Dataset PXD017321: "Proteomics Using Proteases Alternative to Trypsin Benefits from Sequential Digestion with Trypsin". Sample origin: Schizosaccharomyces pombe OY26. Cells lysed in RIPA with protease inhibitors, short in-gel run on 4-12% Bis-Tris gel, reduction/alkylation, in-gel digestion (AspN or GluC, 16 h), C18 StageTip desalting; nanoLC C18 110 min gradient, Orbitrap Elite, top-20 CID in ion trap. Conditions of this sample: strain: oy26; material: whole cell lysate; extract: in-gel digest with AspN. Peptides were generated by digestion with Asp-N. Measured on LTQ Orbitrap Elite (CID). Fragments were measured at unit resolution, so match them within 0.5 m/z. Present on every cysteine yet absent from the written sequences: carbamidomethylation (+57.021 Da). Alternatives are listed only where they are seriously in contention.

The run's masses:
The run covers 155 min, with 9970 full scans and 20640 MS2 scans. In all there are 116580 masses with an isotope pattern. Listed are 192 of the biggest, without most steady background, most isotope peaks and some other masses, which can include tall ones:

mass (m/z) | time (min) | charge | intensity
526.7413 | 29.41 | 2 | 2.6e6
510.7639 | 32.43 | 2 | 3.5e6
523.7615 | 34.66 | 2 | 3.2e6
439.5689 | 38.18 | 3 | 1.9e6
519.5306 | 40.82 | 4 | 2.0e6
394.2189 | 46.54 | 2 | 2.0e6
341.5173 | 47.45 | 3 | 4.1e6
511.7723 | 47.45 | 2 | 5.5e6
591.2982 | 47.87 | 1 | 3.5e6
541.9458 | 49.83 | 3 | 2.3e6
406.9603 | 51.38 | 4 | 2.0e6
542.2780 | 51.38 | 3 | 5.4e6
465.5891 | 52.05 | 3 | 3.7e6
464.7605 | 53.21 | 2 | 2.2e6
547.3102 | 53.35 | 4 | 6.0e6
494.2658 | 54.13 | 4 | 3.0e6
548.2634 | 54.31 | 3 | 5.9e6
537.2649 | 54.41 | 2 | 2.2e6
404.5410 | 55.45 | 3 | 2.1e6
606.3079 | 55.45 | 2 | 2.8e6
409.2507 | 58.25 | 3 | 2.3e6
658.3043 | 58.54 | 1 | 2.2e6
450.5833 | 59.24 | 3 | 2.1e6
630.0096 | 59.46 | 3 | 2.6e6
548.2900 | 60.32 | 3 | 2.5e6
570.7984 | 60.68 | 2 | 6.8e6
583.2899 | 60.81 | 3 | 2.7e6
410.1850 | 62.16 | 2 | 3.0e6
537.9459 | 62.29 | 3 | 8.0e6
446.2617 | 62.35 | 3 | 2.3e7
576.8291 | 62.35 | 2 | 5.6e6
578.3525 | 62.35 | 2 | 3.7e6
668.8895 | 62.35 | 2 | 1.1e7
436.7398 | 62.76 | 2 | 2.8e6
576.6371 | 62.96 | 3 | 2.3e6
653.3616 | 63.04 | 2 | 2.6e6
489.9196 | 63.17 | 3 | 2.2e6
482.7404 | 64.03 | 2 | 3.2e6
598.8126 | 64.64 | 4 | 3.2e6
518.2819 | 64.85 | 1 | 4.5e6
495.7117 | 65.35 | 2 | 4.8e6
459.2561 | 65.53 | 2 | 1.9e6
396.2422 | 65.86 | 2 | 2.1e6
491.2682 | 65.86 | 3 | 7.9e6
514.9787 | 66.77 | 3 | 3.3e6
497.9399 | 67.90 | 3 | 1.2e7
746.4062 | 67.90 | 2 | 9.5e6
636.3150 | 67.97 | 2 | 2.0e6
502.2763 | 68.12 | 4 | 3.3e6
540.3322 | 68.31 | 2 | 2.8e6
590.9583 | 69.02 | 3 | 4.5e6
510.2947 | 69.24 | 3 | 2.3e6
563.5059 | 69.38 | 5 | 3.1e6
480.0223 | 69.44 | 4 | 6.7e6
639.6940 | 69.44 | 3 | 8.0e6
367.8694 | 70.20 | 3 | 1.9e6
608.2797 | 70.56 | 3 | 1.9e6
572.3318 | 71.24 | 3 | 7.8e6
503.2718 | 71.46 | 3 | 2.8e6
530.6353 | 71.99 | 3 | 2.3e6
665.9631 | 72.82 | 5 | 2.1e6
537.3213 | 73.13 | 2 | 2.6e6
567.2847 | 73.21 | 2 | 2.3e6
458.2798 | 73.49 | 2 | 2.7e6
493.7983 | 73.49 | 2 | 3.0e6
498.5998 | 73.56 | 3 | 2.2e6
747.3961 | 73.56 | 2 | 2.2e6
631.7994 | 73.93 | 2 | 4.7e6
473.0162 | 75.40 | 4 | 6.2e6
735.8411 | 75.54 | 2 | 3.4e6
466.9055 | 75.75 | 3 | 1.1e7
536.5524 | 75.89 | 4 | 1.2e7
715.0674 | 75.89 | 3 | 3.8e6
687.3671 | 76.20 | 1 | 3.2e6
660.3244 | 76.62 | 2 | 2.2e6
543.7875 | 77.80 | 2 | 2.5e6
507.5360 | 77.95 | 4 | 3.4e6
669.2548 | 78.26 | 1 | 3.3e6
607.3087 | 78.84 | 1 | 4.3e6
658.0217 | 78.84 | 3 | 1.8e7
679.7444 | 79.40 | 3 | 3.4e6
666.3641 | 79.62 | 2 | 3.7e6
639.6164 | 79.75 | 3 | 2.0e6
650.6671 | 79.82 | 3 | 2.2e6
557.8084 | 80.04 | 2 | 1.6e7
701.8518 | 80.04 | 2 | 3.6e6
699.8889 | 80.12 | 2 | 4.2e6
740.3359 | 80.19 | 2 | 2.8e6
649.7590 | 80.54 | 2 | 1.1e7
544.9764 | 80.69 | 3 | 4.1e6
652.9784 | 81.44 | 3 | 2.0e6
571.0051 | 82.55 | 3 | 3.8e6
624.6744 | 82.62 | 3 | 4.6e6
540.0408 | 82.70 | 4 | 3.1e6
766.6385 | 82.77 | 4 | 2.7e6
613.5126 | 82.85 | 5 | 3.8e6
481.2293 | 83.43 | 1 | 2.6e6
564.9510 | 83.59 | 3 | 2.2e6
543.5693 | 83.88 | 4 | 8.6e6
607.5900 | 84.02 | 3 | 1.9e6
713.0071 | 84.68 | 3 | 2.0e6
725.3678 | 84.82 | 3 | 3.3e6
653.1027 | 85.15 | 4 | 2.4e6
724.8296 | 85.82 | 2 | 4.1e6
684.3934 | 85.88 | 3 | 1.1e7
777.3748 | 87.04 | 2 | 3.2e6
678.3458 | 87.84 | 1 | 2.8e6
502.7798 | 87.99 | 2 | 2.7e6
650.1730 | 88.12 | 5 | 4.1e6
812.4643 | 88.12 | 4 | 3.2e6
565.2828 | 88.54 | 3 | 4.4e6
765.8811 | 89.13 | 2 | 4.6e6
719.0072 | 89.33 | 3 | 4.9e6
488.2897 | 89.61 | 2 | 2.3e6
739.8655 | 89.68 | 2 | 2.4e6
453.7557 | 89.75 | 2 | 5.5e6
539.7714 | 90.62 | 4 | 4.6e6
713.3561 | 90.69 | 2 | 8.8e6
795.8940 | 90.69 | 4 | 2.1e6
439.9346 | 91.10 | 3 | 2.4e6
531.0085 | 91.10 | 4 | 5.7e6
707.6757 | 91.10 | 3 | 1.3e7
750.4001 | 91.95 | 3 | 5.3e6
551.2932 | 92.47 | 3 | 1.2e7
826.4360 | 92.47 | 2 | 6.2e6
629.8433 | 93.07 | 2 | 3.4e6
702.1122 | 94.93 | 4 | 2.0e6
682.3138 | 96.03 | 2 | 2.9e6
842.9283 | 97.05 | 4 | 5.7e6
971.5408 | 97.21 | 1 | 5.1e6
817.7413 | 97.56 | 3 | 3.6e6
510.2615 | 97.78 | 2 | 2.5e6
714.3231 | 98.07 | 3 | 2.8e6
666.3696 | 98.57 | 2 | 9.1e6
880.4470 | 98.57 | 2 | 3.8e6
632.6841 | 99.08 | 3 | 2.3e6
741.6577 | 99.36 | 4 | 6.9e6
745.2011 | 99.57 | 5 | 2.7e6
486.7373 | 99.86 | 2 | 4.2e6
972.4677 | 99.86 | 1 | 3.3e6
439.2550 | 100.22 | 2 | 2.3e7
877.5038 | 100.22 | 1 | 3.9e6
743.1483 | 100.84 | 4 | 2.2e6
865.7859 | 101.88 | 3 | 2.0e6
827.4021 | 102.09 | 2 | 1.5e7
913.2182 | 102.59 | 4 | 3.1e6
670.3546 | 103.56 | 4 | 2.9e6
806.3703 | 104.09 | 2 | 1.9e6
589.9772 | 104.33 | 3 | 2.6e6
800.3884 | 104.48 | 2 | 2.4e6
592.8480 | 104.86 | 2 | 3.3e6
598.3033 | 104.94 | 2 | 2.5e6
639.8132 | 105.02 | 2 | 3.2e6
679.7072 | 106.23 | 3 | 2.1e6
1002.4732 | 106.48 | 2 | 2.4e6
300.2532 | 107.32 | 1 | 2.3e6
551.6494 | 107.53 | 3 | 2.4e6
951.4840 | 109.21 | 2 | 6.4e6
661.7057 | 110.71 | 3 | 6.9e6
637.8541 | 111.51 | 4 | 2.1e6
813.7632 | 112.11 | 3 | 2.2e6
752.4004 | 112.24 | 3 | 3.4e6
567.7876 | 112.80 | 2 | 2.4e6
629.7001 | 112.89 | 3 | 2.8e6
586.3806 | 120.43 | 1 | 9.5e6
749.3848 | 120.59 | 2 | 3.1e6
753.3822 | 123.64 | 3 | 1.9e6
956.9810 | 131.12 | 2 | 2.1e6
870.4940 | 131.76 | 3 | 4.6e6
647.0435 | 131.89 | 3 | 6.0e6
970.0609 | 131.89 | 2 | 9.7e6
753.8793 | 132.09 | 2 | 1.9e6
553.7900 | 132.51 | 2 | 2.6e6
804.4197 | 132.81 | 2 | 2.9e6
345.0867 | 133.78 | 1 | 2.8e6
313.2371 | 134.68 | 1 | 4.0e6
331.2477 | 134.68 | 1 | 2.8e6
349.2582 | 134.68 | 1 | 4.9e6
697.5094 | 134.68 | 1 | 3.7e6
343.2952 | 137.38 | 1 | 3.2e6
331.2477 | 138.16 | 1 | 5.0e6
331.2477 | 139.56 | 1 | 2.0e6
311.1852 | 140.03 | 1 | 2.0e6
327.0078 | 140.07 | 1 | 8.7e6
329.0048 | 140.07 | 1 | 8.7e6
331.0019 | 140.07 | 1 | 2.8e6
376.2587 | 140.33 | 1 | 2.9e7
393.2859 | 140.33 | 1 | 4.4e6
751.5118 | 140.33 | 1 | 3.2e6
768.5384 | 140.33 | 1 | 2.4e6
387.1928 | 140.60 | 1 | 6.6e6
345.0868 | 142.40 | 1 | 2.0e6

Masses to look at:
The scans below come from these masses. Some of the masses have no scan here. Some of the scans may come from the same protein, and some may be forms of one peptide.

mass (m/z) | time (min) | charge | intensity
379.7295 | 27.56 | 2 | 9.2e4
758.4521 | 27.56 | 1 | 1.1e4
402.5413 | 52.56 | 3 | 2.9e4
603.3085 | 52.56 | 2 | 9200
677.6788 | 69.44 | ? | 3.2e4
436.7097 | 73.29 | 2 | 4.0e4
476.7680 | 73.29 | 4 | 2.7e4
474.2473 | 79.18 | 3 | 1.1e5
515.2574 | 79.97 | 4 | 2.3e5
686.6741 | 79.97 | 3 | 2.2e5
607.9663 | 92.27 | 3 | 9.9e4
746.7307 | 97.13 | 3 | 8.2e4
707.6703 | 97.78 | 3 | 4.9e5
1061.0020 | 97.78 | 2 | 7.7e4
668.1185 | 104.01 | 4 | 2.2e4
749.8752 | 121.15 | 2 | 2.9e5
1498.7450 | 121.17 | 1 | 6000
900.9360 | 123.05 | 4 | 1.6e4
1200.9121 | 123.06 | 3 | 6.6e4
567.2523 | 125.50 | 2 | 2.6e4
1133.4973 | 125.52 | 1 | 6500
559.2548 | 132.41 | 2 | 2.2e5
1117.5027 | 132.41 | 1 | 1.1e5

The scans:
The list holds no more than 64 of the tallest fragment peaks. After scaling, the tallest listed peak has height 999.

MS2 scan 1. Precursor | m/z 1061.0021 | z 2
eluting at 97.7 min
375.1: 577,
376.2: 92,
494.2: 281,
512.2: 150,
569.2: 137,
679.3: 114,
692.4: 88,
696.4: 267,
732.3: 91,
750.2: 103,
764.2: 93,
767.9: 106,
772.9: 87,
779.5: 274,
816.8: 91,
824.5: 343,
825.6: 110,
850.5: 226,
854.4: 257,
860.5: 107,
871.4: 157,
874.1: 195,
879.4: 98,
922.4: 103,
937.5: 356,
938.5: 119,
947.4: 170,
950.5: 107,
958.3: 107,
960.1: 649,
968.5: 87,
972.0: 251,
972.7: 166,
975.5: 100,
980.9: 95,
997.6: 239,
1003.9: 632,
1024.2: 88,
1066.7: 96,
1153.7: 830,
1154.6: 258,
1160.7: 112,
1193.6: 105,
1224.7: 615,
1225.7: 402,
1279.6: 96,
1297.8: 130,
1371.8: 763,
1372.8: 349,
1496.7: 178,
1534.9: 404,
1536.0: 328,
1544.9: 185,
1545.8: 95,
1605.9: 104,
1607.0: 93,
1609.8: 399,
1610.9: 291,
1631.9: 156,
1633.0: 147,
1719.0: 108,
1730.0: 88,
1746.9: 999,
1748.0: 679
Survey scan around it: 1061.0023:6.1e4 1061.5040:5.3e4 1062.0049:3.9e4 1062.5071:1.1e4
Ion assignments:
- 375.1: y3
- 512.2: y4
- 696.4: y6
- 824.5: y7
- 937.5: y8
- 1066.7: y9
- 1153.7: y10
- 1224.7: y11
- 1371.8: y12
- 1534.9: y13
- 767.9: y13(2+)
- 1605.9: y14
- 960.1: y17(2+)
- 1003.9: y18(2+)
- 750.2: b7
- 968.5: b9
- 1496.7: b14
- 1609.8: b15
- 1746.9: b16
- 874.1: b16(2+)
- 972.0: b18(2+)
- 494.2: y4-H2O
- 569.2: b6-H2O
- 732.3: b7-H2O
- 879.4: b8-H2O
- 950.5: b9-H2O
- 1279.6: b12-H2O
- 1730.0: b16-NH3
- 376.2: y3+i
- 825.6: y7+i
- 938.5: y8+i
- 1154.6: y10+i
- 1225.7: y11+i
- 1372.8: y12+i
- 1536.0: y13+i
- 1607.0: y14+i
- 1610.9: b15+i
- 1748.0: b16+i
Leading candidate: DSPDTAYFASELKALHPVC
Estimated probability: 99%
From: Probable asparagine synthetase [glutamine-hydrolyzing] (asn1, P78753)

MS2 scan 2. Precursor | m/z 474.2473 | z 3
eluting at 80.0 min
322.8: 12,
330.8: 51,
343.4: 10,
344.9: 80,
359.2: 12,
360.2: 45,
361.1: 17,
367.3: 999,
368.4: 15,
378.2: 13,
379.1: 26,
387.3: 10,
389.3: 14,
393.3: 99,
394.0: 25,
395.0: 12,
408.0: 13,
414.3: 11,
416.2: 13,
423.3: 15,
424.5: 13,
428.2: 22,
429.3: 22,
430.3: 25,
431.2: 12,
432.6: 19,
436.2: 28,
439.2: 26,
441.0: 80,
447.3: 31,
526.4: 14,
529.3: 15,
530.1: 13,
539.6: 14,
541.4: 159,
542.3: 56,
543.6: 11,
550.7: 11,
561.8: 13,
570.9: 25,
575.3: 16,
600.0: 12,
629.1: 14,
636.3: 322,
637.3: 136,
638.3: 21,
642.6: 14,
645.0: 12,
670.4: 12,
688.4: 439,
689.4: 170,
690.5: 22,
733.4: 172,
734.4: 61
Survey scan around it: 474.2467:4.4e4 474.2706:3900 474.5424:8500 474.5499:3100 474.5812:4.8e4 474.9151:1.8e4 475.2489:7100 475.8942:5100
Ion assignments:
- 636.3: y5
- 733.4: y6
- 367.3: y6(2+)
- 441.0: y7(2+)
- 541.4: b5
- 688.4: b6
- 344.9: b6(2+)
- 393.3: b7(2+)
- 542.3: b5+i
- 637.3: y5+i
- 689.4: b6+i
- 734.4: y6+i
Leading candidate: DKIIAFPPGHYY
Estimated probability: 90%
From: Probable asparagine synthetase [glutamine-hydrolyzing] (asn1, P78753)

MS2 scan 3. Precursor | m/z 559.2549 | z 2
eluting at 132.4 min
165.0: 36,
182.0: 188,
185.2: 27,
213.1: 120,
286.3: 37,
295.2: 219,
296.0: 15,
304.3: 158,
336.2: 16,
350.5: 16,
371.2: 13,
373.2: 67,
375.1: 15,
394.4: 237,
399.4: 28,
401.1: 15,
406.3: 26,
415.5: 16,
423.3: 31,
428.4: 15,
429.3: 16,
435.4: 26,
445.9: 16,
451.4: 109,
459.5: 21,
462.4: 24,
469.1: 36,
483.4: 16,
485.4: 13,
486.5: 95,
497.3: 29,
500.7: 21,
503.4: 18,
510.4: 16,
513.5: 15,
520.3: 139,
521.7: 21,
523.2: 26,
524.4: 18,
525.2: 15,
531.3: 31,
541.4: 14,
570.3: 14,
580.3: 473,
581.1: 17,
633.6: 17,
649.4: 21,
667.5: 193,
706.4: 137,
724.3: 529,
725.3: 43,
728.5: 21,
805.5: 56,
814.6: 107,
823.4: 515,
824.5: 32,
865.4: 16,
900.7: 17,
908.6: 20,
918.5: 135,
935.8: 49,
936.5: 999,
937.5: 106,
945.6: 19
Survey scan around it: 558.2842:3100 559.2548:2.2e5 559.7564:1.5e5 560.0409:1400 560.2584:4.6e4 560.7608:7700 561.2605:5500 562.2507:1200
Ion assignments:
- 182.0: y1
- 295.2: y2
- 394.4: y3
- 580.3: y4
- 667.5: y5
- 814.6: y6
- 304.3: b3
- 451.4: b4
- 724.3: b6
- 823.4: b7
- 936.5: b8
- 649.4: y5-H2O
- 286.3: b3-H2O
- 520.3: b5-H2O
- 706.4: b6-H2O
- 805.5: b7-H2O
- 918.5: b8-H2O
- 423.3: a4
- 725.3: b6+i
- 824.5: b7+i
- 937.5: b8+i
Leading candidate: DGMFSWVLY
Estimated probability: 99%
From: Probable asparagine synthetase [glutamine-hydrolyzing] (asn1, P78753)

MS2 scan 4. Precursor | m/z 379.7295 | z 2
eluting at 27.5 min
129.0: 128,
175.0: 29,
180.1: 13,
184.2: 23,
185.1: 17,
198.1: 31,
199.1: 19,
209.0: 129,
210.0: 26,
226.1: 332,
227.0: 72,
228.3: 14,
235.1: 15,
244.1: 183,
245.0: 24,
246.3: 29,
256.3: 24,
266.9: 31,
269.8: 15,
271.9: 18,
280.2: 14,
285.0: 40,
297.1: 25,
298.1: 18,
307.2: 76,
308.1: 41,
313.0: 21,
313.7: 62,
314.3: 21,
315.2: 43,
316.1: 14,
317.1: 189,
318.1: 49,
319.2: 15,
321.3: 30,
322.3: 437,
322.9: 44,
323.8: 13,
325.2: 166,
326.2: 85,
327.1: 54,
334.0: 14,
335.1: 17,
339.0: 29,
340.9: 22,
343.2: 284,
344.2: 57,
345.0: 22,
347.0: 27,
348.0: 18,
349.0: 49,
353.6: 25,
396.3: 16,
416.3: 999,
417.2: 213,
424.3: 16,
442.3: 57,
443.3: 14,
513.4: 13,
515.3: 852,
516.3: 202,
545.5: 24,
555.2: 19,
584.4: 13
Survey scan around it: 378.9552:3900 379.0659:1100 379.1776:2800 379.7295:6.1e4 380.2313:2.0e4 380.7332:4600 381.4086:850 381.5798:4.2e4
Ion assignments:
- 175.0: y1
- 246.3: y2
- 317.1: y3
- 416.3: y4
- 209.0: y4(2+)
- 515.3: y5
- 322.3: y6(2+)
- 244.1: b2
- 343.2: b3
- 442.3: b4
- 226.1: b2-H2O
- 325.2: b3-H2O
- 315.2: a3
- 417.2: y4+i
- 443.3: b4+i
- 516.3: y5+i
Leading candidate: DKVVAAR
Estimated probability: 99%
From: Probable asparagine synthetase [glutamine-hydrolyzing] (asn1, P78753)

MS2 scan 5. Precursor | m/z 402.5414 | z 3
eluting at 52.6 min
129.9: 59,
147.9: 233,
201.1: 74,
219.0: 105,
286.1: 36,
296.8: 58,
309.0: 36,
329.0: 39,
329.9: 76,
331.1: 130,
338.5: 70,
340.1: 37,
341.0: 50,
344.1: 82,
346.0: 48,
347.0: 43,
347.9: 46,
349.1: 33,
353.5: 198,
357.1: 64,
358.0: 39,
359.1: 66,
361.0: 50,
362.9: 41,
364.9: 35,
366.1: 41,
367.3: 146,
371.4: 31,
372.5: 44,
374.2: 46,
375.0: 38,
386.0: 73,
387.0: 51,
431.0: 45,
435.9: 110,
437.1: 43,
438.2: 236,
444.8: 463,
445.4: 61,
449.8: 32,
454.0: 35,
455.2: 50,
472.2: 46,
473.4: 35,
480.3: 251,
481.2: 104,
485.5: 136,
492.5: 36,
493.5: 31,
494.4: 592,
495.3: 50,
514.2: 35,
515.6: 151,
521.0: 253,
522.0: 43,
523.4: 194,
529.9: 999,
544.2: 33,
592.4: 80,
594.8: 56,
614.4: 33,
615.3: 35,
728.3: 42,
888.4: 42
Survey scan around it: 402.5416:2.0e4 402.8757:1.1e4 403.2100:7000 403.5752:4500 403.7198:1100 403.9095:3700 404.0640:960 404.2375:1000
Ion assignments:
- 147.9: y1
- 219.0: y2
- 455.2: y4
- 592.4: y5
- 438.2: y8(2+)
- 523.4: y10(2+)
- 331.1: b3
- 614.4: b6
- 888.4: b8
- 444.8: b8(2+)
- 494.4: b9(2+)
- 529.9: b10(2+)
- 353.5: b10(3+)
- 367.3: b7-H2O(2+)
- 435.9: b8-H2O(2+)
- 521.0: b10-H2O(2+)
Leading candidate: CGILAVHHVAE
Estimated probability: 99%
From: Probable asparagine synthetase [glutamine-hydrolyzing] (asn1, P78753)

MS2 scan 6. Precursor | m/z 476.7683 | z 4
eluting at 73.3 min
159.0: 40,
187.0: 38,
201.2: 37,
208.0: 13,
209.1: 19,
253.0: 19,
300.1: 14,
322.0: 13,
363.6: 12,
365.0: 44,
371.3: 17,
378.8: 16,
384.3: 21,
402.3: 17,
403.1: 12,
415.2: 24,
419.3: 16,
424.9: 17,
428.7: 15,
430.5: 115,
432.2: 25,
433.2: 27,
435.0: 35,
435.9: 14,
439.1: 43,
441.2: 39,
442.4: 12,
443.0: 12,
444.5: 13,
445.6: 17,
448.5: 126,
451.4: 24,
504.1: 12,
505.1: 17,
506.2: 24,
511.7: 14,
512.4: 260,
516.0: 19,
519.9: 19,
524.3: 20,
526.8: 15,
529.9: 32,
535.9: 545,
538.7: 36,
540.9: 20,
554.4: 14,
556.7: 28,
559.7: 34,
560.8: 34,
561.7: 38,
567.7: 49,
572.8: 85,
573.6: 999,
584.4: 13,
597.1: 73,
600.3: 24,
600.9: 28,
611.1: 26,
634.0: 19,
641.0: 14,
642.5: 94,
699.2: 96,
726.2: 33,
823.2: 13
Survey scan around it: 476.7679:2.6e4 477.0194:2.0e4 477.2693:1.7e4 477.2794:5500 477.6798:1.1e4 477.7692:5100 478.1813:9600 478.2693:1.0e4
Ion assignments:
- 560.8: y9(2+)
- 642.5: y10(2+)
- 699.2: y11(2+)
- 512.4: y12(3+)
- 535.9: y13(3+)
- 573.6: y14(3+)
- 187.0: b2
- 159.0: a2
Leading candidate: DALAHIYNLRKSSFLR
Estimated probability: 95%
From: Probable ubiquitin carboxyl-terminal hydrolase 2 (ubp2, Q9P3U0)

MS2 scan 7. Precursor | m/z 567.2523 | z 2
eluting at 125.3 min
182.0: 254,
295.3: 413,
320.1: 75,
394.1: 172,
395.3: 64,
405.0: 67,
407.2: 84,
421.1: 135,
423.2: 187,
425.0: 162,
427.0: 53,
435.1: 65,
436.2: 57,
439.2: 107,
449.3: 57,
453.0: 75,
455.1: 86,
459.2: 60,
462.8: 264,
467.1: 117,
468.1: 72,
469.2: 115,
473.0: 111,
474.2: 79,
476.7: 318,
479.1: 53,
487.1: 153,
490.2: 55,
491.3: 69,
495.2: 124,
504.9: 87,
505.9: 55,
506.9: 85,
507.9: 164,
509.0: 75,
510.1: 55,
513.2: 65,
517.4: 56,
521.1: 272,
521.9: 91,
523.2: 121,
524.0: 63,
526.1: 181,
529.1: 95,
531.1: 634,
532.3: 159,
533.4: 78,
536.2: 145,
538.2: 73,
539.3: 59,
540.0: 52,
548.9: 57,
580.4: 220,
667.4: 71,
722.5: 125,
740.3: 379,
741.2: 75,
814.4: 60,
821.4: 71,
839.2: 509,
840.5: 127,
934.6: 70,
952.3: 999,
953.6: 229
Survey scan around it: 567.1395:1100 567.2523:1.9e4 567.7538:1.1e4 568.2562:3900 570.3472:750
Compared with scan 3, this peptide measures about 15.99 Da heavier. Shared peaks include scan 3's y1, y2, y3, y4, y5 and y6. Shifted by that mass: scan 3's b3 to 320.1, b4 to 467.1, b6 to 740.3, b7 to 839.2, b8 to 952.3.
Ion assignments:
- 182.0: y1
- 295.3: y2
- 394.1: y3
- 580.4: y4
- 667.4: y5
- 814.4: y6
- 320.1: b3
- 467.1: b4
- 740.3: b6
- 839.2: b7
- 952.3: b8
- 526.1: a5
- 741.2: b6+i
Leading candidate: DGM[Oxidation]FSWVLY
Estimated probability: 99%
From: Probable asparagine synthetase [glutamine-hydrolyzing] (asn1, P78753)

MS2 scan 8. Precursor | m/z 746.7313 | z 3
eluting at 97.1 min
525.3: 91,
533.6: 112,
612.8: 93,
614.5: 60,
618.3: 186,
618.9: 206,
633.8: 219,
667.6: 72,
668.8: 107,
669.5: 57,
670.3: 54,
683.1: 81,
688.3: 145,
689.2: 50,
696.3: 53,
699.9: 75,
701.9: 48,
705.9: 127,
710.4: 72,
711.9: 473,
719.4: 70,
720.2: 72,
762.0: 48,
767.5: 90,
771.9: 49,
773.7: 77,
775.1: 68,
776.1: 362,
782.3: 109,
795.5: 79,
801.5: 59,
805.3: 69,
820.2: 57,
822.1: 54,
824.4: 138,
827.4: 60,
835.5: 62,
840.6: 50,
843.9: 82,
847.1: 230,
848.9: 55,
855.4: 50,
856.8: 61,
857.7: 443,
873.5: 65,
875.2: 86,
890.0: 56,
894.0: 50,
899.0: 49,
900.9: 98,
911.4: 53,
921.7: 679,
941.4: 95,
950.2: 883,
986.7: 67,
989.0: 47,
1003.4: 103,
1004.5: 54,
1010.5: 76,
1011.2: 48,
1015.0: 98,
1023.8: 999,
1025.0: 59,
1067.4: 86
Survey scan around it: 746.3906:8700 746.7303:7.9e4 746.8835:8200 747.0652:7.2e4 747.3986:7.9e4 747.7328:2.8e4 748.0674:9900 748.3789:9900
Ion assignments:
- 525.3: y5
- 688.3: y6
- 801.5: y7
- 1003.4: y9
- 899.0: y17(2+)
- 855.4: b8
- 533.6: b10(2+)
- 618.3: b12(2+)
- 668.8: b13(2+)
- 776.1: b15(2+)
- 857.7: b16(2+)
- 921.7: b17(2+)
- 950.2: b18(2+)
- 633.8: b18(3+)
- 1023.8: b19(2+)
- 1067.4: b20(2+)
- 711.9: b20(3+)
- 689.2: y6+i
- 1004.5: y9+i
Leading candidate: DKVVAARDPIGITTLYQGFSS
Estimated probability: 99%
From: Probable asparagine synthetase [glutamine-hydrolyzing] (asn1, P78753)

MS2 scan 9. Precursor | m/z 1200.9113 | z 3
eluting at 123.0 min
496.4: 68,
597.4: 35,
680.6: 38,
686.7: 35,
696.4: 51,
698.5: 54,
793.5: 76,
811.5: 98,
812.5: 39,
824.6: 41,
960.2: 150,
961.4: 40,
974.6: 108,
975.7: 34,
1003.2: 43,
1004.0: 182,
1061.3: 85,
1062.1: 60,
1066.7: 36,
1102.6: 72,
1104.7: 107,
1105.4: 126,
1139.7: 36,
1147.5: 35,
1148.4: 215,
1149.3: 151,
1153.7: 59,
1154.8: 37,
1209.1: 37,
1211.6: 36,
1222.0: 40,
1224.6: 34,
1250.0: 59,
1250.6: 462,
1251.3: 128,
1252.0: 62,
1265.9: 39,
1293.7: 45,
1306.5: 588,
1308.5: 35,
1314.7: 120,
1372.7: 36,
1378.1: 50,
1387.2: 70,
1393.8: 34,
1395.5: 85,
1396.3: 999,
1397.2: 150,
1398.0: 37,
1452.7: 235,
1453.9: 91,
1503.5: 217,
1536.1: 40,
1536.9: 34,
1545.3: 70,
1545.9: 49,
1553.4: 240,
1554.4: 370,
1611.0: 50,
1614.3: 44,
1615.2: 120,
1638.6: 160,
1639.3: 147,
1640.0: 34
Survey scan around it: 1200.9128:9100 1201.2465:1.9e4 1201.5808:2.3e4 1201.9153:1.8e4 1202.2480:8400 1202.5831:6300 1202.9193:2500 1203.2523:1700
Compared with scan 1, the neutral mass is about 1479.72 Da heavier. Shared peaks include that scan's y6, y7, y9, y10, y17(2+) and y18(2+).
Ion assignments:
- 696.4: y6
- 824.6: y7
- 1066.7: y9
- 1153.7: y10
- 960.2: y17(2+)
- 1004.0: y18(2+)
- 1061.3: y19(2+)
- 1104.7: y20(2+)
- 1148.4: y21(2+)
- 1222.0: y22(2+)
- 1250.6: y23(2+)
- 1395.5: y25(2+)
- 1553.4: y28(2+)
- 1638.6: y30(2+)
- 496.4: b5
- 597.4: b6
- 698.5: b7
- 811.5: b8
- 974.6: b9
- 1102.6: b10
- 1306.5: b12
- 1393.8: b13
- 1545.3: b29(2+)
- 793.5: b8-H2O
- 812.5: b8+i
- 975.7: b9+i
- 1154.8: y10+i
Leading candidate: DPIGITTLYQGFSSDSPDTAYFASELKALHPVC
Estimated probability: 99%
From: Probable asparagine synthetase [glutamine-hydrolyzing] (asn1, P78753)

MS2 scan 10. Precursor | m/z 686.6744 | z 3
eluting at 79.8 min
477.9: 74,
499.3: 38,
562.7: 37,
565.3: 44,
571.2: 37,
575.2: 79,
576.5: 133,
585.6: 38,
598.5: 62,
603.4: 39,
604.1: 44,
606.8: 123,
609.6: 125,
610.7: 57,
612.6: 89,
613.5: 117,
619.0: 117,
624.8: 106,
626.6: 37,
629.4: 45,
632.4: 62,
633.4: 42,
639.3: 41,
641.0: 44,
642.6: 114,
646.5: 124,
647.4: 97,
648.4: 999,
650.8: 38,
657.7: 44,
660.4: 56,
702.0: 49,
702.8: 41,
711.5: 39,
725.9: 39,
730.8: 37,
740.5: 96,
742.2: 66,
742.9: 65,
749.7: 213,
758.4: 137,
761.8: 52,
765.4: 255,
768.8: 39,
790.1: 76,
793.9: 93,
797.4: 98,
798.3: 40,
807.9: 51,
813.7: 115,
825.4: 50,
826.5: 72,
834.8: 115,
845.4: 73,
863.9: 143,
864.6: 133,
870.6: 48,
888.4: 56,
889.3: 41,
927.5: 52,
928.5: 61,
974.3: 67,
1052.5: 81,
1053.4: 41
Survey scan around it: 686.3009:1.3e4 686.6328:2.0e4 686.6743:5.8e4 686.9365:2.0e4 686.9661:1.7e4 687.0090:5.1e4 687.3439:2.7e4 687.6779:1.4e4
Ion assignments:
- 477.9: y3
- 575.2: y4
- 749.7: y11(2+)
- 813.7: y12(2+)
- 863.9: y13(2+)
- 648.4: y15(3+)
- 790.1: b7
- 834.8: b14(2+)
- 576.5: y13(3+) or y8-H2O(2+)
Leading candidate: DSETKQTVRYFKPSWW
Estimated probability: 99%
From: Probable asparagine synthetase [glutamine-hydrolyzing] (asn1, P78753)

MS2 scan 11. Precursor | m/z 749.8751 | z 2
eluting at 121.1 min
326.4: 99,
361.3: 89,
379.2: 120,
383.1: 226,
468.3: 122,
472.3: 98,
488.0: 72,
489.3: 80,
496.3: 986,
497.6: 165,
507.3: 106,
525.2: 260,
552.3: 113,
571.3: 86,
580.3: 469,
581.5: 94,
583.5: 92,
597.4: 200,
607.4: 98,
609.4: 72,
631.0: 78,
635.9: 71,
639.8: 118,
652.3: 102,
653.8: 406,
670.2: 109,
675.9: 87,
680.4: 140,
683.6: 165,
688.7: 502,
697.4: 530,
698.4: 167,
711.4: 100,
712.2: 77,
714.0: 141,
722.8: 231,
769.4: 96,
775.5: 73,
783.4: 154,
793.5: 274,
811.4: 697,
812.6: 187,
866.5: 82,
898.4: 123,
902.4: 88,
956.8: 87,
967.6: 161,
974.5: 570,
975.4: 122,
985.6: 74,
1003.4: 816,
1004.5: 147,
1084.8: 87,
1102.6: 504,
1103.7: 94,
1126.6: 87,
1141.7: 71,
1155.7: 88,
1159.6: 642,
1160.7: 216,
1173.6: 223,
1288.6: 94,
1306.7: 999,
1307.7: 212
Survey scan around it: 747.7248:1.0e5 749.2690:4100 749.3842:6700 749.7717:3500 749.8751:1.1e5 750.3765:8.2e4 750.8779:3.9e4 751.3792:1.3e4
Against scan 9, the neutral mass is about 2101.98 Da lighter. Recurring here: scan 9's b5, b6, b8, b9, b10 and b12.
Ion assignments:
- 525.2: y5
- 902.4: y8
- 1003.4: y9
- 1173.6: y11
- 383.1: b4
- 496.3: b5
- 597.4: b6
- 811.4: b8
- 974.5: b9
- 1102.6: b10
- 1159.6: b11
- 1306.7: b12
- 783.4: y7-H2O
- 985.6: y9-H2O
- 680.4: b7-H2O
- 793.5: b8-H2O
- 1141.7: b11-H2O
- 1288.6: b12-H2O
- 468.3: a5
- 812.6: b8+i
- 975.4: b9+i
- 1004.5: y9+i
- 1103.7: b10+i
- 1160.7: b11+i
- 1307.7: b12+i
Leading candidate: DPIGITTLYQGFSS
Estimated probability: 99%
From: Probable asparagine synthetase [glutamine-hydrolyzing] (asn1, P78753)

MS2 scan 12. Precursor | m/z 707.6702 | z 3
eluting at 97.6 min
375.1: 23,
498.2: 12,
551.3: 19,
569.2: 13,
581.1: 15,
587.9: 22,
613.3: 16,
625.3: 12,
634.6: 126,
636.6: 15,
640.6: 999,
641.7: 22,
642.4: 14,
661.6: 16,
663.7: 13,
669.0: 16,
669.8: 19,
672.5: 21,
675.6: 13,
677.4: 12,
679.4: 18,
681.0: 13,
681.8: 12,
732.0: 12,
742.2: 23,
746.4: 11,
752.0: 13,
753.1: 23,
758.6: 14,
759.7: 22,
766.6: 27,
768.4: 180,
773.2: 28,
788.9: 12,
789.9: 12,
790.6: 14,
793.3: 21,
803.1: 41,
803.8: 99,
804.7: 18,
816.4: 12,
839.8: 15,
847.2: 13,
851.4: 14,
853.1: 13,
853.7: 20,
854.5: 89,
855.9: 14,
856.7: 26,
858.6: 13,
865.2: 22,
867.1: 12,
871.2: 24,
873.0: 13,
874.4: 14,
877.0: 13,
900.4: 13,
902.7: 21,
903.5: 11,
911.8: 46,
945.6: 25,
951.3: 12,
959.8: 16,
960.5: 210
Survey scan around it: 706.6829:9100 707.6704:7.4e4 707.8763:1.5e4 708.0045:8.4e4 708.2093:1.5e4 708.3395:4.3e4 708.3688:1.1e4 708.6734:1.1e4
Ion assignments:
- 375.1: y3
- 768.4: y13(2+)
- 803.8: y14(2+)
- 911.8: y16(2+)
- 640.6: y17(3+) or b12-H2O(2+)
Leading candidate: DSPDTAYFASELKALHPVC
Estimated probability: 90%
From: Probable asparagine synthetase [glutamine-hydrolyzing] (asn1, P78753)

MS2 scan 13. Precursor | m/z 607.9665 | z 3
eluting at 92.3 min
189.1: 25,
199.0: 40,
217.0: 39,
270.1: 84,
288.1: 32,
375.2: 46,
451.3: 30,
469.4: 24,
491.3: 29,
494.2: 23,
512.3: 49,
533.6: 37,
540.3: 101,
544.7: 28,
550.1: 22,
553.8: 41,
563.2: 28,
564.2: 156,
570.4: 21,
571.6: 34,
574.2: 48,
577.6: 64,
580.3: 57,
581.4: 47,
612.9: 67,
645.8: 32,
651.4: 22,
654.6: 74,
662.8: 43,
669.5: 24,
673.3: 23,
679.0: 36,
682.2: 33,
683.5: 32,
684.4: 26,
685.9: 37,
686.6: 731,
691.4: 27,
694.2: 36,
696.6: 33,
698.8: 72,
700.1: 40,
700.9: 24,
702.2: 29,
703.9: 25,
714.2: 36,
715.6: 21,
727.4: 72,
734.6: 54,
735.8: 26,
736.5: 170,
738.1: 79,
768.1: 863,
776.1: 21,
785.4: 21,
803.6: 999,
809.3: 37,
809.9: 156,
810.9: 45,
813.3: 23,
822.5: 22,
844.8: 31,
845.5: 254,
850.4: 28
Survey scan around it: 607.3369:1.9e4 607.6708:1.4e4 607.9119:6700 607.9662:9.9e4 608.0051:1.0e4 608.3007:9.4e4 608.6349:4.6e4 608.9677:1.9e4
Against scan 12, the neutral mass is about 299.11 Da lighter. Recurring here: scan 12's y3, y13(2+) and y14(2+).
Ion assignments:
- 375.2: y3
- 686.6: y12(2+)
- 768.1: y13(2+)
- 803.6: y14(2+)
- 217.0: b2
- 288.1: b3
- 451.3: b4
- 270.1: b3-H2O
- 189.1: a2
- 564.2: b10(2+) or y15-NH3(3+)
Leading candidate: DTAYFASELKALHPVC
Estimated probability: 99%
From: Probable asparagine synthetase [glutamine-hydrolyzing] (asn1, P78753)

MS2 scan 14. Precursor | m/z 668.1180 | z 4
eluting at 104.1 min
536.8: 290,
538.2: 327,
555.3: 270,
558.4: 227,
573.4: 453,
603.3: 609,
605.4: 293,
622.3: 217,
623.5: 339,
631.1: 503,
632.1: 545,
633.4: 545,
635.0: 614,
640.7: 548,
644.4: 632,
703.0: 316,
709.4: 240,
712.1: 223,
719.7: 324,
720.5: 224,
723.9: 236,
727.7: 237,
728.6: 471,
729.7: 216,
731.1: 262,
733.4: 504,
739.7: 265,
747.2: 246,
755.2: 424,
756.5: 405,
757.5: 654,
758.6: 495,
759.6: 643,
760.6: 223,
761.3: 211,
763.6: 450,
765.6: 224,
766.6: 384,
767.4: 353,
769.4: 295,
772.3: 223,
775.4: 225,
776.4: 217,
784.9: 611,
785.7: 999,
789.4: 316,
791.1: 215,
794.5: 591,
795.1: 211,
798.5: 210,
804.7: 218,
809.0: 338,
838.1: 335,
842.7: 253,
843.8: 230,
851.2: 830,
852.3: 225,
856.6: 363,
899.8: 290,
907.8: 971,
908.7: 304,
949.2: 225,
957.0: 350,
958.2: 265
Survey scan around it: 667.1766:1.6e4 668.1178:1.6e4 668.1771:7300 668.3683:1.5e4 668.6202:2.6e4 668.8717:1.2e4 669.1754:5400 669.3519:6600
Ion assignments:
- 573.4: y4
- 644.4: y5
- 757.5: y6
- 856.6: y7
- 794.5: b13(2+)
- 851.2: b14(2+)
- 907.8: b15(2+)
Leading candidate: DEQKLNLYLARNELIVLANHFR
Estimated probability: 99%
From: Probable ubiquitin carboxyl-terminal hydrolase 2 (ubp2, Q9P3U0)

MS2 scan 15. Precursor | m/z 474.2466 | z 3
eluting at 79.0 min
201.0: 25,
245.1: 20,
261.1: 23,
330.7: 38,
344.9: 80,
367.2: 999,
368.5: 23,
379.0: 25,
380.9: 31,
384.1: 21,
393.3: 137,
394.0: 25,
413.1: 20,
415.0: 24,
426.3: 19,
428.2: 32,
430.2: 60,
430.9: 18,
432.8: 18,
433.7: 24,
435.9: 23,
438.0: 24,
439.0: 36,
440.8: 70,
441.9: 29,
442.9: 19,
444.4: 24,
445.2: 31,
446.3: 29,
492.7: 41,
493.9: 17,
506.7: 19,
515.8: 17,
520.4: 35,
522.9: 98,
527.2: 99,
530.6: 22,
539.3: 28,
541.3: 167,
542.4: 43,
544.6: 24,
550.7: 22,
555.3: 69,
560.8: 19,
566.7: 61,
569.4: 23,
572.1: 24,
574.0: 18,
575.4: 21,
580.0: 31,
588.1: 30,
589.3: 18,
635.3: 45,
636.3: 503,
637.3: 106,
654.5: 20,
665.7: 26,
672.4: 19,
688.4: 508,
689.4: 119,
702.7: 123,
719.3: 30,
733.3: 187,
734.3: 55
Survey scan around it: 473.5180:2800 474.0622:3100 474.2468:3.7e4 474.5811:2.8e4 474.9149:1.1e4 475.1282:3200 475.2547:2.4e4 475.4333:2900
Same precursor as scan 2. The peaks in common include scan 2's b5, b6, b6(2+), b7(2+), y5, y6 and y6(2+).
Ion assignments:
- 636.3: y5
- 733.3: y6
- 367.2: y6(2+)
- 541.3: b5
- 688.4: b6
- 344.9: b6(2+)
- 393.3: b7(2+)
- 542.4: b5+i
- 637.3: y5+i
- 689.4: b6+i
- 734.3: y6+i
Leading candidate: DKIIAFPPGHYY
Estimated probability: 99%
From: Probable asparagine synthetase [glutamine-hydrolyzing] (asn1, P78753)

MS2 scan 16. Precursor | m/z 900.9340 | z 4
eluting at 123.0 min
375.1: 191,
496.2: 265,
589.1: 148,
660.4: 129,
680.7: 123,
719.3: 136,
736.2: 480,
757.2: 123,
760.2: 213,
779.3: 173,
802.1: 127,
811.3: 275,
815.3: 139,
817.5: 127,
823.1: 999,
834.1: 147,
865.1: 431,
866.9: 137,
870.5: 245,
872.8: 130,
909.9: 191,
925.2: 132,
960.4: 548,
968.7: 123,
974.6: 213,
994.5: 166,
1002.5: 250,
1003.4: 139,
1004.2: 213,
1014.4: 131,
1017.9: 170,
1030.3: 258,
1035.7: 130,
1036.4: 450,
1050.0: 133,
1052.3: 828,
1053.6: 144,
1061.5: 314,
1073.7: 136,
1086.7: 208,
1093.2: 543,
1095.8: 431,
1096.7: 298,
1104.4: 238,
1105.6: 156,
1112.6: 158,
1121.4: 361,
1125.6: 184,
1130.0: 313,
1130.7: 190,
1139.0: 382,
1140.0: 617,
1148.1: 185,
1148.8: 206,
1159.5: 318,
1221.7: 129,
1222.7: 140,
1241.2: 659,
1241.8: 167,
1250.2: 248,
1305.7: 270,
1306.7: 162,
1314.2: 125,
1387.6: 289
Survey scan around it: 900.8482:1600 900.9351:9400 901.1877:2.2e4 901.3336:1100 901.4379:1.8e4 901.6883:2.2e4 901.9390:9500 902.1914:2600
Same neutral mass as scan 9, at another charge and at about the same time. Shared peaks include that scan's b5, b8, y17(2+), y19(2+), y20(2+), y21(2+), y22(2+) and y23(2+).
Ion assignments:
- 375.1: y3
- 960.4: y17(2+)
- 1061.5: y19(2+)
- 1104.4: y20(2+)
- 1148.1: y21(2+)
- 1221.7: y22(2+)
- 1250.2: y23(2+)
- 1314.2: y24(2+)
- 1073.7: y29(3+)
- 496.2: b5
- 811.3: b8
- 1159.5: b11
Leading candidate: DPIGITTLYQGFSSDSPDTAYFASELKALHPVC
Estimated probability: 90%
From: Probable asparagine synthetase [glutamine-hydrolyzing] (asn1, P78753)

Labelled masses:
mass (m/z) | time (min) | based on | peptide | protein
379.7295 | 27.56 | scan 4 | DKVVAAR | asn1
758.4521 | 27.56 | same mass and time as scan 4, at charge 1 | DKVVAAR | asn1
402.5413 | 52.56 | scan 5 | CGILAVHHVAE | asn1
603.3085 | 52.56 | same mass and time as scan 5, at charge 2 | CGILAVHHVAE | asn1
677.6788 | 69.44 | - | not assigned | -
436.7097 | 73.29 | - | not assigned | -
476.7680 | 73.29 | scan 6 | DALAHIYNLRKSSFLR | ubp2
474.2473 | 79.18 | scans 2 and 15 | DKIIAFPPGHYY | asn1
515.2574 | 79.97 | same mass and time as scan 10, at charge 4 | DSETKQTVRYFKPSWW | asn1
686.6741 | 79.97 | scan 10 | DSETKQTVRYFKPSWW | asn1
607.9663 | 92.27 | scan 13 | DTAYFASELKALHPVC | asn1
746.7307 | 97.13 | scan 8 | DKVVAARDPIGITTLYQGFSS | asn1
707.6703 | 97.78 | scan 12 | DSPDTAYFASELKALHPVC | asn1
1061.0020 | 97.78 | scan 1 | DSPDTAYFASELKALHPVC | asn1
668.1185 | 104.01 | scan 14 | DEQKLNLYLARNELIVLANHFR | ubp2
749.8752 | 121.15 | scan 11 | DPIGITTLYQGFSS | asn1
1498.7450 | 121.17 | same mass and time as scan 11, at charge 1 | DPIGITTLYQGFSS | asn1
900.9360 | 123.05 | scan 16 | DPIGITTLYQGFSSDSPDTAYFASELKALHPVC | asn1
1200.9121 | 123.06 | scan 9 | DPIGITTLYQGFSSDSPDTAYFASELKALHPVC | asn1
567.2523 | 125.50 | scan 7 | DGM[Oxidation]FSWVLY | asn1
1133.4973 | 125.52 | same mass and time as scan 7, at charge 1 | DGM[Oxidation]FSWVLY | asn1
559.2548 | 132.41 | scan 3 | DGMFSWVLY | asn1
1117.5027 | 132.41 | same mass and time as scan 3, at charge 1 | DGMFSWVLY | asn1

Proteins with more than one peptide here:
- Scans 1, 2, 3, 4, 5, 7, 8, 9, 10, 11, 12, 13, 15 and 16: 10 peptides of Probable asparagine synthetase [glutamine-hydrolyzing] (asn1, P78753). These scans cover residues 2-12, 119-127 and 132-199 of its 557 residues.
- Scans 6 and 14: 2 peptides of Probable ubiquitin carboxyl-terminal hydrolase 2 (ubp2, Q9P3U0). These scans cover residues 254-275 and 364-379 of its 1141 residues.